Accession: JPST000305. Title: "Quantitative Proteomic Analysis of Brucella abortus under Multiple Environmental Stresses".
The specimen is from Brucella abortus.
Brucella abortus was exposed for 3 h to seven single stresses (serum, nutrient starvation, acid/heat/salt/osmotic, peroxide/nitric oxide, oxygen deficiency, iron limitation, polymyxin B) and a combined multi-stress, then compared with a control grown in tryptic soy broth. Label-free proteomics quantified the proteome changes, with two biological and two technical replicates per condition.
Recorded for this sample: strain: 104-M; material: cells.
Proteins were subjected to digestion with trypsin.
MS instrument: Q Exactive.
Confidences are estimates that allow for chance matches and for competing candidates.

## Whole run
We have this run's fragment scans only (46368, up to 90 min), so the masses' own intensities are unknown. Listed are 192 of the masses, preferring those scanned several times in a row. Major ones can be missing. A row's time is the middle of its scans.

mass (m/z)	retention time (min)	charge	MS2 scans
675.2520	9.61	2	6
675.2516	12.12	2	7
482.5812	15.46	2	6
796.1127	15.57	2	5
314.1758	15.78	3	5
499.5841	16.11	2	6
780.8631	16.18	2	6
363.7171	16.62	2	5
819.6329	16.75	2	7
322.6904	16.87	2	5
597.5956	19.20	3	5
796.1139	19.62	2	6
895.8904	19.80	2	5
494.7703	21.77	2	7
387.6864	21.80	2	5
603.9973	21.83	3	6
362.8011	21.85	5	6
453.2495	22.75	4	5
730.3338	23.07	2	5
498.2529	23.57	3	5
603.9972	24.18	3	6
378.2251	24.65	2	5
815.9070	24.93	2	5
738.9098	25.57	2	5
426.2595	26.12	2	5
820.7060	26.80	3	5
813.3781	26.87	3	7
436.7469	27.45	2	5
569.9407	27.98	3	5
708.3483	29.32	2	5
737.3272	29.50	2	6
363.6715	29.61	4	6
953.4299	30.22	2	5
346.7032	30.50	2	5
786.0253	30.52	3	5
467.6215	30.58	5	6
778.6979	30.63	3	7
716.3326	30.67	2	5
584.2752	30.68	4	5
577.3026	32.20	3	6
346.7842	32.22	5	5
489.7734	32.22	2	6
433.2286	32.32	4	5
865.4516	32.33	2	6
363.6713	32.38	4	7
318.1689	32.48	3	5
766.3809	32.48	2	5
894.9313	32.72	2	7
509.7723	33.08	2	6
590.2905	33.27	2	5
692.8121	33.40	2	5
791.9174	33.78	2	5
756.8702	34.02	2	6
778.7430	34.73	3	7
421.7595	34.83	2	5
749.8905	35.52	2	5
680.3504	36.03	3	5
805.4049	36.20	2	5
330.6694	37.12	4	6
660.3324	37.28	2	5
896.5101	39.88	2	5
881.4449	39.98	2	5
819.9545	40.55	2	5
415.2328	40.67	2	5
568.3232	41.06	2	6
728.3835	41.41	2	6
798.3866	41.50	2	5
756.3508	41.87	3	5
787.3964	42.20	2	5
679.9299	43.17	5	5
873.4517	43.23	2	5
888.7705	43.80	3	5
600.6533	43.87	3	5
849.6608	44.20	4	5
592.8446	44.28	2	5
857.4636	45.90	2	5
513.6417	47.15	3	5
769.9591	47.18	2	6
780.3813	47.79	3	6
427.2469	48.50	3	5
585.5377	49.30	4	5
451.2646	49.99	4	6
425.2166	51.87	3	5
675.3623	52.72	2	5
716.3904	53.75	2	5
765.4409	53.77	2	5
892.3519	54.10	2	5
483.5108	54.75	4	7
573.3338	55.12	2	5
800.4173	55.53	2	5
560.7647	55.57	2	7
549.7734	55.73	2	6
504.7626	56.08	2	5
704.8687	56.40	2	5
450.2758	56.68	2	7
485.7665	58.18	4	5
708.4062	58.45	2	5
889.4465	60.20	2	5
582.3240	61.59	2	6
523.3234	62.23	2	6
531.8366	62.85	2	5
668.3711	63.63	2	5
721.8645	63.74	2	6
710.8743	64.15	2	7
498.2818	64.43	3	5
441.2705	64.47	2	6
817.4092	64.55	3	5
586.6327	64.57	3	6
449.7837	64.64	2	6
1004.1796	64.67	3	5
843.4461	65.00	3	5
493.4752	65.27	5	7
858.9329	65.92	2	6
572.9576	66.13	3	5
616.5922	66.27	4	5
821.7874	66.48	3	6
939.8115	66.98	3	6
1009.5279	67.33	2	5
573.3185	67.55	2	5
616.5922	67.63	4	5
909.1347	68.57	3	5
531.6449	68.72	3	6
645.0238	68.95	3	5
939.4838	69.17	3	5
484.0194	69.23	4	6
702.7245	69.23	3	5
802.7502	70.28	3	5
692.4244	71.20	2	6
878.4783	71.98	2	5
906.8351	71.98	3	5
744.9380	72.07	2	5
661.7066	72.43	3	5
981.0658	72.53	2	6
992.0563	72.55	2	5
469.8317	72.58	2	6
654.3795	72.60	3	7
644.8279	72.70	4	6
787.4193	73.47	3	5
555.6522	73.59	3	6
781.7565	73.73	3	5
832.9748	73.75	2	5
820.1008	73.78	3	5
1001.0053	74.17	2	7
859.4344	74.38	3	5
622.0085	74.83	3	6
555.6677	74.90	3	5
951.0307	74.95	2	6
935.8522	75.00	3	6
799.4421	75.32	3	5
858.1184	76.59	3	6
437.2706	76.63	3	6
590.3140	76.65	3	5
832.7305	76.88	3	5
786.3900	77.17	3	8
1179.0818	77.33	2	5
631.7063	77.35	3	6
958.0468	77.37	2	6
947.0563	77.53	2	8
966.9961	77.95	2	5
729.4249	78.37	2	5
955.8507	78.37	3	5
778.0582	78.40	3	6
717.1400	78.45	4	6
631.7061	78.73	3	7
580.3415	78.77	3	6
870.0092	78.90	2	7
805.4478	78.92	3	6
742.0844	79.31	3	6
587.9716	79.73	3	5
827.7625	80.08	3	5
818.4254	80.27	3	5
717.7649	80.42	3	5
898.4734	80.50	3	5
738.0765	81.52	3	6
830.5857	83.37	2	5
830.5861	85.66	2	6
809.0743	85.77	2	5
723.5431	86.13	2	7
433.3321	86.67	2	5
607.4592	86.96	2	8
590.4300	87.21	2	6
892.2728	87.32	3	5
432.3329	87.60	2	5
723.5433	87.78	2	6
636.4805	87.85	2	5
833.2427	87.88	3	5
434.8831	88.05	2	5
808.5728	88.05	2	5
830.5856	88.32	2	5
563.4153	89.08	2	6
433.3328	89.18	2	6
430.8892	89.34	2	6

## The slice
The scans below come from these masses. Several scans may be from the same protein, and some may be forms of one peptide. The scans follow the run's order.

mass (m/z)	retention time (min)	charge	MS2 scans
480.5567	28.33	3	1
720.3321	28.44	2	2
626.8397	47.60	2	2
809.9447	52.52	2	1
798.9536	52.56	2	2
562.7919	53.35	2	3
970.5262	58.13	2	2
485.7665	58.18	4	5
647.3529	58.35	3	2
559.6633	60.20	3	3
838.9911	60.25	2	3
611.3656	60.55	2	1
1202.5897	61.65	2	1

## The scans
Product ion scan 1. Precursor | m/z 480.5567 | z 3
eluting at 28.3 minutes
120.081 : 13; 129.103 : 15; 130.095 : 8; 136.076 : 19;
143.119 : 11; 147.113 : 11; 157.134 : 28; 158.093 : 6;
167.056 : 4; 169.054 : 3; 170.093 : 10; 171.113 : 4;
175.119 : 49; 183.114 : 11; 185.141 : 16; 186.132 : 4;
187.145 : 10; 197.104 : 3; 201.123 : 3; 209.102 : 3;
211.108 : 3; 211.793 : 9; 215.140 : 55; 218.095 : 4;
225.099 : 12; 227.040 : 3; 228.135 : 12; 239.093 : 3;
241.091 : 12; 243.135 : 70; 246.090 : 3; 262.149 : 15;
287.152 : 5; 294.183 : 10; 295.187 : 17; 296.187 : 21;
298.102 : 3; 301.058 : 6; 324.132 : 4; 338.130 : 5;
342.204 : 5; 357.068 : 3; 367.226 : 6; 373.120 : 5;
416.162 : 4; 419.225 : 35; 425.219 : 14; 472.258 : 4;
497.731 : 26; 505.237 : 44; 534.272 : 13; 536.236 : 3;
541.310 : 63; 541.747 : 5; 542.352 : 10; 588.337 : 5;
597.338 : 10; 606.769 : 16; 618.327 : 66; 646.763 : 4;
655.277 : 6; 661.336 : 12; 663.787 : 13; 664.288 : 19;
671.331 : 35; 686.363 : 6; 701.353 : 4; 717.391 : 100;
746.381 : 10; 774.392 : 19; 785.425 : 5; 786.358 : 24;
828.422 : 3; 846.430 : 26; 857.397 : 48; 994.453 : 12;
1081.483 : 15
Rank 1: INMSHADHDLMR (0.99)
What each peak is: {"y1+": 175.119, "y7+": 857.397, "y5+": 671.331, "y8++": 497.731, "y6+": 786.358, "y11++ 13C": 664.288, "y10++": 606.769, "y9+": 1081.483, "y11++": 663.787, "y4+": 534.272, "y8+": 994.453, "b2+": 228.135, "y1-NH3+": 158.093, "y11-NH3++": 655.277, "int(HAD)": 324.132, "b2-NH3+": 211.108}
Apparently also in the isolation window: LEVINESR [z=2] - b2+ 243.135, b3+ 342.204, y4+ 505.237, y6+ 717.391, y7+ 846.430

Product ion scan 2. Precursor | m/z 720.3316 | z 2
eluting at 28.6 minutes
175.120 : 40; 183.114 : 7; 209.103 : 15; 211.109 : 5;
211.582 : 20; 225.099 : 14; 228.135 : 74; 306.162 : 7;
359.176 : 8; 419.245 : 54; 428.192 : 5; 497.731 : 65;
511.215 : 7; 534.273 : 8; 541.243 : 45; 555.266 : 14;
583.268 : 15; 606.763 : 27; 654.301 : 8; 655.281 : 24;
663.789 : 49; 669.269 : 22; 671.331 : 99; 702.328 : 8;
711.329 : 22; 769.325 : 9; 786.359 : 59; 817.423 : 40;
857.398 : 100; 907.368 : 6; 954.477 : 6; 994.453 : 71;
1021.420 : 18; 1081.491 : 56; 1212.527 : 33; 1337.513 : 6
Same neutral mass as scan 1, at another charge and at about the same time. Shared peaks include scan 1's y5+, y6+, y7+, y8+, y8++, y9+, y10++ and y11++.
Rank 1: INMSHADHDLMR (0.99)
What each peak is: {"y7+": 857.398, "y5+": 671.331, "b2+": 228.135, "y8+": 994.453, "y8++": 497.731, "y6+": 786.359, "y9+": 1081.491, "y3+": 419.245, "y11++": 663.789, "y9++": 541.243, "y1+": 175.120, "y10+": 1212.527, "y10++": 606.763, "y11-NH3++": 655.281, "precursor-H2O++": 711.329, "b9+": 1021.420, "b5+": 583.268, "int(HA)": 209.103, "int(SH)": 225.099, "b7+": 769.325, "b6+": 654.301, "b3+": 359.176, "y4+": 534.273, "y2+": 306.162, "b9++": 511.215, "b2-NH3+": 211.109}

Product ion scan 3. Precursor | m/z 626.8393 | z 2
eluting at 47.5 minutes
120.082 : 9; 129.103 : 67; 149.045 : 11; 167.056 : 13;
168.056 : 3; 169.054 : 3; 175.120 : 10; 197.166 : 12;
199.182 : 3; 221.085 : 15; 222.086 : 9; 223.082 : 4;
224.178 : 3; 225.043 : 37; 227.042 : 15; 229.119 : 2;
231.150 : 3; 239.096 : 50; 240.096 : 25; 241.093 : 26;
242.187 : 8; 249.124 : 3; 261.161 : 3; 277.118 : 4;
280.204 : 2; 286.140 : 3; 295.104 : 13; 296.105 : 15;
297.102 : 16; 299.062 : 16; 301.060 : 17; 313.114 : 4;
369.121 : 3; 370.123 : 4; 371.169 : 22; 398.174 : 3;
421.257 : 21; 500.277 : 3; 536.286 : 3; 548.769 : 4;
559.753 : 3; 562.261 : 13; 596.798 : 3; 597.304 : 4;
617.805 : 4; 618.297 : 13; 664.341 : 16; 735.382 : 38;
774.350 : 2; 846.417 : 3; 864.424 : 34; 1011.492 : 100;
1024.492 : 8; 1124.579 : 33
Rank 1: KLFEAGADVFR (0.99)
What each peak is: {"y9+": 1011.492, "y7+": 735.382, "y8+": 864.424, "y10+": 1124.579, "y3+": 421.257, "y6+": 664.341, "y1+": 175.120, "immonium F": 120.082, "b2+": 242.187, "int(ADV)": 286.140, "y8-H2O+": 846.417, "b2-H2O+": 224.178, "y4+": 536.286}

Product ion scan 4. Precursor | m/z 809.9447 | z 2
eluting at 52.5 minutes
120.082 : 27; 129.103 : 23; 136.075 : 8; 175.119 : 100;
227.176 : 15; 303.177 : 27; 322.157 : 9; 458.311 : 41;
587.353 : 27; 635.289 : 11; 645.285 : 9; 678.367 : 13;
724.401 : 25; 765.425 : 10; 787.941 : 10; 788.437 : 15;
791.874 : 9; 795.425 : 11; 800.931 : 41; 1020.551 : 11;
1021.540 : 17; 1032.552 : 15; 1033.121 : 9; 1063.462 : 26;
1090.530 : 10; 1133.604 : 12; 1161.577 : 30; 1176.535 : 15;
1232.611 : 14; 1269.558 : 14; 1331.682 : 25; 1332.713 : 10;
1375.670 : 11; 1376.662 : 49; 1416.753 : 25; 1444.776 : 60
Rank 1: unknown

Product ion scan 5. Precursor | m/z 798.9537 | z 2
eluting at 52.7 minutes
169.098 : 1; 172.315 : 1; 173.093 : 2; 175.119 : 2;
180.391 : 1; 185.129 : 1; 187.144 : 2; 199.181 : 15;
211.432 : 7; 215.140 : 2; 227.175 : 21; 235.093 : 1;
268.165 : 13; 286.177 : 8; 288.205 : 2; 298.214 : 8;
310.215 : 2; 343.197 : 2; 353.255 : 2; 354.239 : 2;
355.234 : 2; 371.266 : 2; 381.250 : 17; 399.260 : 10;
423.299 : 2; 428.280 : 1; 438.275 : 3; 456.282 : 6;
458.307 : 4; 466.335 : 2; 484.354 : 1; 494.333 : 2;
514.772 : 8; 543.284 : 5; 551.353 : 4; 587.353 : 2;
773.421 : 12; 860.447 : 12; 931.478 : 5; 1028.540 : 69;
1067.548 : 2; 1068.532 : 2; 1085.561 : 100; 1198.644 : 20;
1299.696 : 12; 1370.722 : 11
Rank 1: ILATLGPASGEEAVIR (0.99)
What each peak is: {"y11+": 1085.561, "y10+": 1028.540, "b2+": 227.175, "y12+": 1198.644, "b4-H2O+": 381.250, "a2+": 199.181, "int(LGP)": 268.165, "y8+": 860.447, "y7+": 773.421, "y13+": 1299.696, "y14+": 1370.722, "b4+": 399.260, "int(LAT)": 286.177, "y10++": 514.772, "b3+": 298.214, "y11++": 543.284, "y9+": 931.478, "b6-H2O+": 551.353, "y4+": 458.307, "b5-H2O+": 494.333, "a4+": 371.266, "int(ATLG)": 343.197, "int(TL)": 215.140, "int(AT)": 173.093, "y11-H2O+": 1067.548, "y2+": 288.205, "y1+": 175.119, "y5+": 587.353, "int(TL-CO)": 187.144, "y11-NH3+": 1068.532, "int(LA)": 185.129, "int(PA)": 169.098}

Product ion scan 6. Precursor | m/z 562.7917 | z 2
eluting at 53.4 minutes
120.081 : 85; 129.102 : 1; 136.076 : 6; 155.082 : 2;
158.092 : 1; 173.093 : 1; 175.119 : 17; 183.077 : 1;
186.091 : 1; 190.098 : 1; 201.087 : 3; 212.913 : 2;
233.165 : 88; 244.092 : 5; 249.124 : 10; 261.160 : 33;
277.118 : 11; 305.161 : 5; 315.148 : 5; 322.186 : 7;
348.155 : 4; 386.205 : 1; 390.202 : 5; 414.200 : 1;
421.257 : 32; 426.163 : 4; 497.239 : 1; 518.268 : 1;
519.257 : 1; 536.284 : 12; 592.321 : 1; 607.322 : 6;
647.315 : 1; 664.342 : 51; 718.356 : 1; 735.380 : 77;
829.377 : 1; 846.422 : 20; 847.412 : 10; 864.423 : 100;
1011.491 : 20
Relative to scan 3, this peptide measures about 128.10 Da lighter. The peaks in common include scan 3's y1+, y3+, y4+, y6+, y7+, y8+ and y9+.
Rank 1: LFEAGADVFR (0.99)
What each peak is: {"y8+": 864.423, "a2+": 233.165, "immonium F": 120.081, "y7+": 735.380, "y6+": 664.342, "b2+": 261.160, "y3+": 421.257, "y9+": 1011.491, "y1+": 175.119, "y4+": 536.284, "int(FE)": 277.118, "int(FE-CO)": 249.124, "y2+": 322.186, "y5+": 607.322, "y2-NH3+": 305.161, "b3+": 390.202, "int(GAD)": 244.092, "int(FEA)": 348.155, "int(EA)": 201.087, "y7-NH3+": 718.356, "y6-NH3+": 647.315, "int(EA-CO)": 173.093, "y4-NH3+": 519.257, "int(EA-H2O)": 183.077, "y1-NH3+": 158.092, "y9-H2O++": 497.239}

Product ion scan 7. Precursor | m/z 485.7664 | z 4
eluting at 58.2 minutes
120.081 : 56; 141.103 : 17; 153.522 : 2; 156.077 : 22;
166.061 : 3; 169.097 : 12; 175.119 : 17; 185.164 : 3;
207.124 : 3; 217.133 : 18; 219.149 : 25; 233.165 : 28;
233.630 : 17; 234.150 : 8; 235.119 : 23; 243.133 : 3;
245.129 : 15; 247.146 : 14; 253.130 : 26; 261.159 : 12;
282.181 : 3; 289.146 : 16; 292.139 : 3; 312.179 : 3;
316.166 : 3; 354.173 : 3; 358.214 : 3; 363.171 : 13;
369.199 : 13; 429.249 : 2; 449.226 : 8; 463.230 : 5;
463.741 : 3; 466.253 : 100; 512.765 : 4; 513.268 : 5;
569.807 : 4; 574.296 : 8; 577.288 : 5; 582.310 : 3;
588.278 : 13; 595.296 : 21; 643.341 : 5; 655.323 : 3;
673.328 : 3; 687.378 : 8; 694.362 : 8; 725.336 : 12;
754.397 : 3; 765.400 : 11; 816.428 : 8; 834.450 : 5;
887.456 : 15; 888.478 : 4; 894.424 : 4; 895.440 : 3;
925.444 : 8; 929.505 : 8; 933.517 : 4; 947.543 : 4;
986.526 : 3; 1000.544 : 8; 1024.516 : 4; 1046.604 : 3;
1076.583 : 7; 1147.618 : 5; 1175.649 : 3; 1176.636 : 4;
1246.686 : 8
Rank 1: VFLPHPEILEAVEPGHR (0.99)
What each peak is: {"y4+": 466.253, "immonium F": 120.081, "int(FL-CO)": 233.165, "a2+": 219.149, "int(PH)": 235.119, "y5+": 595.296, "y4++": 233.630, "y1+": 175.119, "y5-H2O++": 289.146, "b2+": 247.146, "y3+": 369.199, "int(FL)": 261.159, "y7+": 765.400, "b11+": 1246.686, "int(PHPEI)": 574.296, "y6+": 694.362, "y4-NH3+": 449.226, "y5-H2O+": 577.288, "b8+": 933.517, "b9+": 1046.604, "b10+": 1175.649, "int(PH-CO)": 207.124, "int(EI)": 243.133, "int(PEILE)": 582.310, "y2+": 312.179, "int(FLP)": 358.214, "int(PGH)": 292.139}

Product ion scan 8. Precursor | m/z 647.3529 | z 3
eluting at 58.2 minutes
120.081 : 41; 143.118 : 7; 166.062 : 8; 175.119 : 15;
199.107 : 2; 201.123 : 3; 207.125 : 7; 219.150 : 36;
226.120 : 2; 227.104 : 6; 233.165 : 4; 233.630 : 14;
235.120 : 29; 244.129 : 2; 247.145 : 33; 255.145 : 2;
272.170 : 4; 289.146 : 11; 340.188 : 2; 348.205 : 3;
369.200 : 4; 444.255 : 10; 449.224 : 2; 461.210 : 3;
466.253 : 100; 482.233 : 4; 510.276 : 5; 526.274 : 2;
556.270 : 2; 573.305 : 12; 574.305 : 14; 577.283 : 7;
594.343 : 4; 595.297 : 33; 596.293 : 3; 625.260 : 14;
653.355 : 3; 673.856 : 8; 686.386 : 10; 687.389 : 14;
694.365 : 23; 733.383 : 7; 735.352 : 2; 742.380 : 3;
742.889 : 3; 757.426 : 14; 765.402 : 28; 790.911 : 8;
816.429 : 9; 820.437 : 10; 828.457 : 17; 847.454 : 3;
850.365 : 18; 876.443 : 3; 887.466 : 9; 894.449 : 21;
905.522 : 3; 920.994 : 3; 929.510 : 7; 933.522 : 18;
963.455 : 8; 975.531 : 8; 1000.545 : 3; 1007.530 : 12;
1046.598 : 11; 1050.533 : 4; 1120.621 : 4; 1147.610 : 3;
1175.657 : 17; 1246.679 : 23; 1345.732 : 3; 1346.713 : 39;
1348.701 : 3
Same neutral mass as scan 7, in a different charge state and at about the same time. The peaks in common include that scan's b11+, y1+, y3+, y4+, y4++, y5+, y6+ and y7+.
Rank 1: VFLPHPEILEAVEPGHR (0.99)
What each peak is: {"y4+": 466.253, "immonium F": 120.081, "y12+": 1346.713, "a2+": 219.150, "b2+": 247.145, "y5+": 595.297, "int(PH)": 235.120, "y7+": 765.402, "y6+": 694.365, "b11+": 1246.679, "y8+": 894.449, "b8+": 933.522, "b10+": 1175.657, "y1+": 175.119, "y4++": 233.630, "int(PHPEIL)": 687.389, "y9+": 1007.530, "y5-H2O++": 289.146, "b9+": 1046.598, "b7+": 820.437, "y14++": 790.911, "y12++": 673.856, "y5-H2O+": 577.283, "y13-H2O++": 733.383, "int(PH-CO)": 207.125, "int(PE)": 227.104, "b5+": 594.343, "y3+": 369.200, "y10+": 1120.621, "int(LPH)": 348.205, "y15++": 847.454, "y8-H2O+": 876.443, "y16++": 920.994, "y13++": 742.380, "int(PEILEA)": 653.355, "a8+": 905.522, "y4-NH3+": 449.224, "int(PEI)": 340.188, "int(PE-CO)": 199.107}

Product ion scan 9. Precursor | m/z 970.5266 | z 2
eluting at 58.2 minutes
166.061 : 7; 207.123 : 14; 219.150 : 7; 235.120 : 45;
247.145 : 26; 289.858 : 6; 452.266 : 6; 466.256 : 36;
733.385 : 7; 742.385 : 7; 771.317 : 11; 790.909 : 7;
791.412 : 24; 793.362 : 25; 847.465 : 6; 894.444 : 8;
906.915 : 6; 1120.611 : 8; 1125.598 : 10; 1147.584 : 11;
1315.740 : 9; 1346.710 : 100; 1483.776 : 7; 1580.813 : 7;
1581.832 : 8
The same neutral mass as scan 8, in a different charge state and at about the same time. Recurring here: scan 8's b2+, y4+, y8+, y10+, y12+, y13++, y14++ and y15++.
Rank 1: VFLPHPEILEAVEPGHR (0.90)
What each peak is: {"y12+": 1346.710, "int(PH)": 235.120, "y4+": 466.256, "b2+": 247.145, "int(PH-CO)": 207.123, "y8+": 894.444, "y10+": 1120.611, "y13++": 742.385, "y13-H2O++": 733.385, "y14++": 790.909, "a2+": 219.150, "y14+": 1580.813, "y13+": 1483.776, "y15++": 847.465}

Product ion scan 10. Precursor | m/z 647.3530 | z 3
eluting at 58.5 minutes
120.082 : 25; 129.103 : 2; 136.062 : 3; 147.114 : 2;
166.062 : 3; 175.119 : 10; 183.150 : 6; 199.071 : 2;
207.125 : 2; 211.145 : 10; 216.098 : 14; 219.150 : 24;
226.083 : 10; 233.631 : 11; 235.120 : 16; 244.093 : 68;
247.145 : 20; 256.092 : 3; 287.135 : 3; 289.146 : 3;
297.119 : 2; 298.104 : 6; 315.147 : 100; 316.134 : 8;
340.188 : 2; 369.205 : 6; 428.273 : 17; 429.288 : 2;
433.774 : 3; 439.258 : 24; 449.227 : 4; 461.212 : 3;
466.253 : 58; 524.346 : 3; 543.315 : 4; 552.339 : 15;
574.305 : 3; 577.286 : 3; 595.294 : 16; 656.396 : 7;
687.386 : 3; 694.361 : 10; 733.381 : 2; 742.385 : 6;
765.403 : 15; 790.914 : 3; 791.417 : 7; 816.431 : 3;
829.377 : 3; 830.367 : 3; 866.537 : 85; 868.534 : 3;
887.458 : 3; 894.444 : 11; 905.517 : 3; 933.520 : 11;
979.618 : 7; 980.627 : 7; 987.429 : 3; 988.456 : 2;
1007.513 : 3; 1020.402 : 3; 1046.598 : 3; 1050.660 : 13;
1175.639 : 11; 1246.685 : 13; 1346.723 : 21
The same precursor as scan 8 and at about the same time. Shared peaks include that scan's y5+, y6+, y7+, y8+, y9+, y12+, y13++ and y14++.
Rank 1: VFLPHPEILEAVEPGHR (0.99)
What each peak is: {"y4+": 466.253, "immonium F": 120.082, "a2+": 219.150, "y12+": 1346.723, "b2+": 247.145, "y5+": 595.294, "y7+": 765.403, "b11+": 1246.685, "y8+": 894.444, "y4++": 233.631, "b8+": 933.520, "b10+": 1175.639, "y1+": 175.119, "y6+": 694.361, "y13++": 742.385, "y3+": 369.205, "y4-NH3+": 449.227, "y5-H2O+": 577.286, "y5-H2O++": 289.146, "b9+": 1046.598, "y9+": 1007.513, "y14++": 790.914, "int(PHPEIL)": 687.386, "int(PHPE)": 461.212, "y13-H2O++": 733.381, "int(PEI)": 340.188}
Apparently also in the isolation window: NEALPIIDLPAK [z=2] - y1+ 147.114, b2+ 244.093, y5+ 543.315, y6+ 656.396, y8+ 866.537, y9+ 979.618, y10+ 1050.660

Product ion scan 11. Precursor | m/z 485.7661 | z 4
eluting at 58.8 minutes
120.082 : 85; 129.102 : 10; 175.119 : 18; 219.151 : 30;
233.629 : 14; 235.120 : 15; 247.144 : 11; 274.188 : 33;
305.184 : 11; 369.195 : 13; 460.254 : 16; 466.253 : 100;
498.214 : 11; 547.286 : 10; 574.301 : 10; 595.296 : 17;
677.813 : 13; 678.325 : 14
Same precursor as scan 7. The peaks in common include scan 7's b2+, y1+, y3+, y4+, y4++ and y5+.
Rank 1: VFLPHPEILEAVEPGHR (0.90)
What each peak is: {"y4+": 466.253, "immonium F": 120.082, "a2+": 219.151, "y1+": 175.119, "y5+": 595.296, "int(PH)": 235.120, "y4++": 233.629, "y3+": 369.195, "b2+": 247.144, "int(PHPEI)": 574.301}

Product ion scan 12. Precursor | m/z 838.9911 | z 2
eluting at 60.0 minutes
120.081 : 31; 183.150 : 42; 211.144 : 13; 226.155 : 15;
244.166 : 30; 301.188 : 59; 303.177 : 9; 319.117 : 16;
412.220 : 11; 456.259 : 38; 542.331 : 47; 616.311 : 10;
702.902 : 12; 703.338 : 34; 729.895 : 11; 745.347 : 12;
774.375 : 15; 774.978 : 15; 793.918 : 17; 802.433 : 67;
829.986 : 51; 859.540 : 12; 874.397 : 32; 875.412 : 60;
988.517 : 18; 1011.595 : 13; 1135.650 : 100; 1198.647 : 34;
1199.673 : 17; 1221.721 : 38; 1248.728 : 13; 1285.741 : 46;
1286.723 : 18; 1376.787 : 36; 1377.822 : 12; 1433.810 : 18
Rank 1: ELGRPIGILADLQGPK (0.90)
What each peak is: {"b11+": 1135.650, "y3+": 301.188, "precursor-H2O++": 829.986, "y5+": 542.331, "int(PI-CO)": 183.150, "b4+": 456.259, "y12+": 1221.721, "b13+": 1376.787, "y2+": 244.166, "b14+": 1433.810, "y2-H2O+": 226.155, "y10+": 1011.595, "b12+": 1248.728, "int(PI)": 211.144, "y13+": 1377.822, "y4-NH3+": 412.220}

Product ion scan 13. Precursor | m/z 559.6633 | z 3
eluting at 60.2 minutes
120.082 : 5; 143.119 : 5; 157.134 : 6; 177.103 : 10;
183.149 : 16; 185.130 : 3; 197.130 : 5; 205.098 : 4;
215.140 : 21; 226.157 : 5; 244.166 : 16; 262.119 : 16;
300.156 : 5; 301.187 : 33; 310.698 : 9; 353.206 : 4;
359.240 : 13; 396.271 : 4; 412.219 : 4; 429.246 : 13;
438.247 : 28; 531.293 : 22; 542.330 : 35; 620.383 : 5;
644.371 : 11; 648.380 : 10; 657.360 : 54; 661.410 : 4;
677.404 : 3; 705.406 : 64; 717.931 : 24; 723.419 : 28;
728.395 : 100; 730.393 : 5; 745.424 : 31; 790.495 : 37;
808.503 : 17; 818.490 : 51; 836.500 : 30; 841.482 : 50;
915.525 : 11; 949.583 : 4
The same neutral mass as scan 12, at another charge and at about the same time. Shared peaks include scan 12's y2+, y3+ and y5+.
Rank 1: ELGRPIGILADLQGPK (0.99)
What each peak is: {"y7+": 728.395, "b7-H2O+": 705.406, "y6+": 657.360, "b8-H2O+": 818.490, "y8+": 841.482, "y5+": 542.330, "y3+": 301.187, "b8+": 836.500, "b4-H2O+": 438.247, "b7+": 723.419, "y14++": 717.931, "a2+": 215.140, "a8+": 808.503, "y2+": 244.166, "y4+": 429.246, "b6-H2O+": 648.380, "int(LA-CO)": 157.134, "b3+": 300.156, "y2-H2O+": 226.157, "y4-NH3+": 412.219, "b9+": 949.583, "b7-H2O++": 353.206, "int(LA)": 185.130}

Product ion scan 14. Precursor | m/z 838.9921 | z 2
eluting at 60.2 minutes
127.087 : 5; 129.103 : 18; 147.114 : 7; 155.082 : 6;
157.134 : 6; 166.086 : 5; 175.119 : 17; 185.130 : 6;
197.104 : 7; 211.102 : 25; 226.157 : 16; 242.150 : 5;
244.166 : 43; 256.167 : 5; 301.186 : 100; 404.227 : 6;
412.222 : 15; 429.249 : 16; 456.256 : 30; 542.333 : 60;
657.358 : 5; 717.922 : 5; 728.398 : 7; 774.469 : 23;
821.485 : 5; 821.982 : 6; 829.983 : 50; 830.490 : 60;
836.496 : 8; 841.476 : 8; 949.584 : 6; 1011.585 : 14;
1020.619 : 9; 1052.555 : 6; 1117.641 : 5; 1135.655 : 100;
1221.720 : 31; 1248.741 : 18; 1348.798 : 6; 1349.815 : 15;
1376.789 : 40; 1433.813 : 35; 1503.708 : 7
Same neutral mass as scan 13, at another charge and at about the same time. Shared peaks include that scan's y2+, y3+, y4+, y5+, y6+, y7+, y8+ and y14++.
Rank 1: ELGRPIGILADLQGPK (0.99)
What each peak is: {"y3+": 301.186, "b11+": 1135.655, "precursor-NH3++": 830.490, "y5+": 542.333, "precursor-H2O++": 829.983, "y2+": 244.166, "b13+": 1376.789, "b14+": 1433.813, "y12+": 1221.720, "b4+": 456.256, "y15++": 774.469, "b12+": 1248.741, "y1-H2O+": 129.103, "y2-H2O+": 226.157, "y4+": 429.249, "y4-NH3+": 412.222, "y10+": 1011.585, "b10+": 1020.619, "y8+": 841.476, "b8+": 836.496, "y7+": 728.398, "y1+": 147.114, "a13+": 1348.798, "int(LA)": 185.130, "b9+": 949.584, "int(LA-CO)": 157.134, "int(GP)": 155.082, "int(GP-CO)": 127.087, "y14++": 717.922, "b11-H2O+": 1117.641, "y6+": 657.358, "int(LQ)": 242.150}

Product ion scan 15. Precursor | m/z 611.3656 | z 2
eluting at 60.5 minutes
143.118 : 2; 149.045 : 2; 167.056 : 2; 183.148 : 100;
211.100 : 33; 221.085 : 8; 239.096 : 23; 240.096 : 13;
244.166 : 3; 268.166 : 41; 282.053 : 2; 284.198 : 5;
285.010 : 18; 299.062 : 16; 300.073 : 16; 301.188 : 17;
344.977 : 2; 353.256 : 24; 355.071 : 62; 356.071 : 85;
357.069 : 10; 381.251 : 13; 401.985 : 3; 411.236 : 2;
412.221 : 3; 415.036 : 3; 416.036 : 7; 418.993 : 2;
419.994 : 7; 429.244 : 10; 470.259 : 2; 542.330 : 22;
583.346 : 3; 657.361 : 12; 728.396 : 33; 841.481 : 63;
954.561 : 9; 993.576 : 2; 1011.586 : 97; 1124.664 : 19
Against scan 12, this peptide measures about 455.25 Da lighter. Shared peaks include that scan's y2+, y3+, y5+ and y10+.
Rank 1: PIGILADLQGPK (0.99)
What each peak is: {"a2+": 183.148, "y10+": 1011.586, "y8+": 841.481, "b3+": 268.166, "y7+": 728.396, "a4+": 353.256, "y5+": 542.330, "y11+": 1124.664, "y3+": 301.188, "b4+": 381.251, "y6+": 657.361, "y4+": 429.244, "y9+": 954.561, "int(IGI)": 284.198, "y4-NH3+": 412.221, "y2+": 244.166, "y4-H2O+": 411.236, "y10-H2O+": 993.576}

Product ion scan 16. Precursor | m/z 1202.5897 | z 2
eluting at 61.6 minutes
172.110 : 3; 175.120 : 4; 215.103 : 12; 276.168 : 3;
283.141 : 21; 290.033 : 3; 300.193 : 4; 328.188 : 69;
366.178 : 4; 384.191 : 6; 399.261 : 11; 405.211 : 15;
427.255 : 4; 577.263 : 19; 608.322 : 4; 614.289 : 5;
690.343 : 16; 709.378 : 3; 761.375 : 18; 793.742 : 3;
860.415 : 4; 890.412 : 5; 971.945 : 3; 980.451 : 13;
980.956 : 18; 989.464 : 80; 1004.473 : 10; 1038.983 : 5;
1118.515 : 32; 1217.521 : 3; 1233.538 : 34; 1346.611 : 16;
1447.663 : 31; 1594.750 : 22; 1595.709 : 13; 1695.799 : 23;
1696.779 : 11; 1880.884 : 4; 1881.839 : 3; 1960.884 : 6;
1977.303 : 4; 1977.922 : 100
Rank 1: VDLVPGQTFTLDNNEALGDETR (0.99)
What each peak is: {"y18+": 1977.922, "y18++": 989.464, "b3+": 328.188, "y11+": 1233.538, "y10+": 1118.515, "y13+": 1447.663, "y15+": 1695.799, "y14+": 1594.750, "int(PGQ)": 283.141, "y5+": 577.263, "y18-NH3++": 980.956, "y7+": 761.375, "y12+": 1346.611, "y6+": 690.343, "y3+": 405.211, "y18-H2O++": 980.451, "b2+": 215.103, "a4+": 399.261, "y9+": 1004.473, "int(PGQT)": 384.191, "y18-NH3+": 1960.884, "y8+": 890.412, "y19++": 1038.983, "y1+": 175.120, "b4+": 427.255, "a3+": 300.193, "y17+": 1880.884, "y2+": 276.168, "b7+": 709.378}

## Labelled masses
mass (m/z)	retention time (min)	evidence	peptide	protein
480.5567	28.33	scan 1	INMSHADHDLMR	pyk
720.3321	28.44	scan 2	INMSHADHDLMR	pyk
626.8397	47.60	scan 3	KLFEAGADVFR	pyk
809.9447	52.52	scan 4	no label	-
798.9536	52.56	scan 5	ILATLGPASGEEAVIR	pyk
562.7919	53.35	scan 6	LFEAGADVFR	pyk
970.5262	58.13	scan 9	VFLPHPEILEAVEPGHR	pyk
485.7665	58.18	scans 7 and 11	VFLPHPEILEAVEPGHR	pyk
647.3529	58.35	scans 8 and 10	VFLPHPEILEAVEPGHR	pyk
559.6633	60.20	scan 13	ELGRPIGILADLQGPK	pyk
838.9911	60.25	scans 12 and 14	ELGRPIGILADLQGPK	pyk
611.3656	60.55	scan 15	PIGILADLQGPK	pyk
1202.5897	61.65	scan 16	VDLVPGQTFTLDNNEALGDETR	pyk

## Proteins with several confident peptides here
- Scans 1, 2, 3, 5, 6, 7, 8, 9, 10, 11, 12, 13, 14, 15 and 16: 8 peptides of Pyruvate kinase (pyk, Q57BD3). These scans cover residues 9-47, 59-74 and 85-123 of its 478 residues.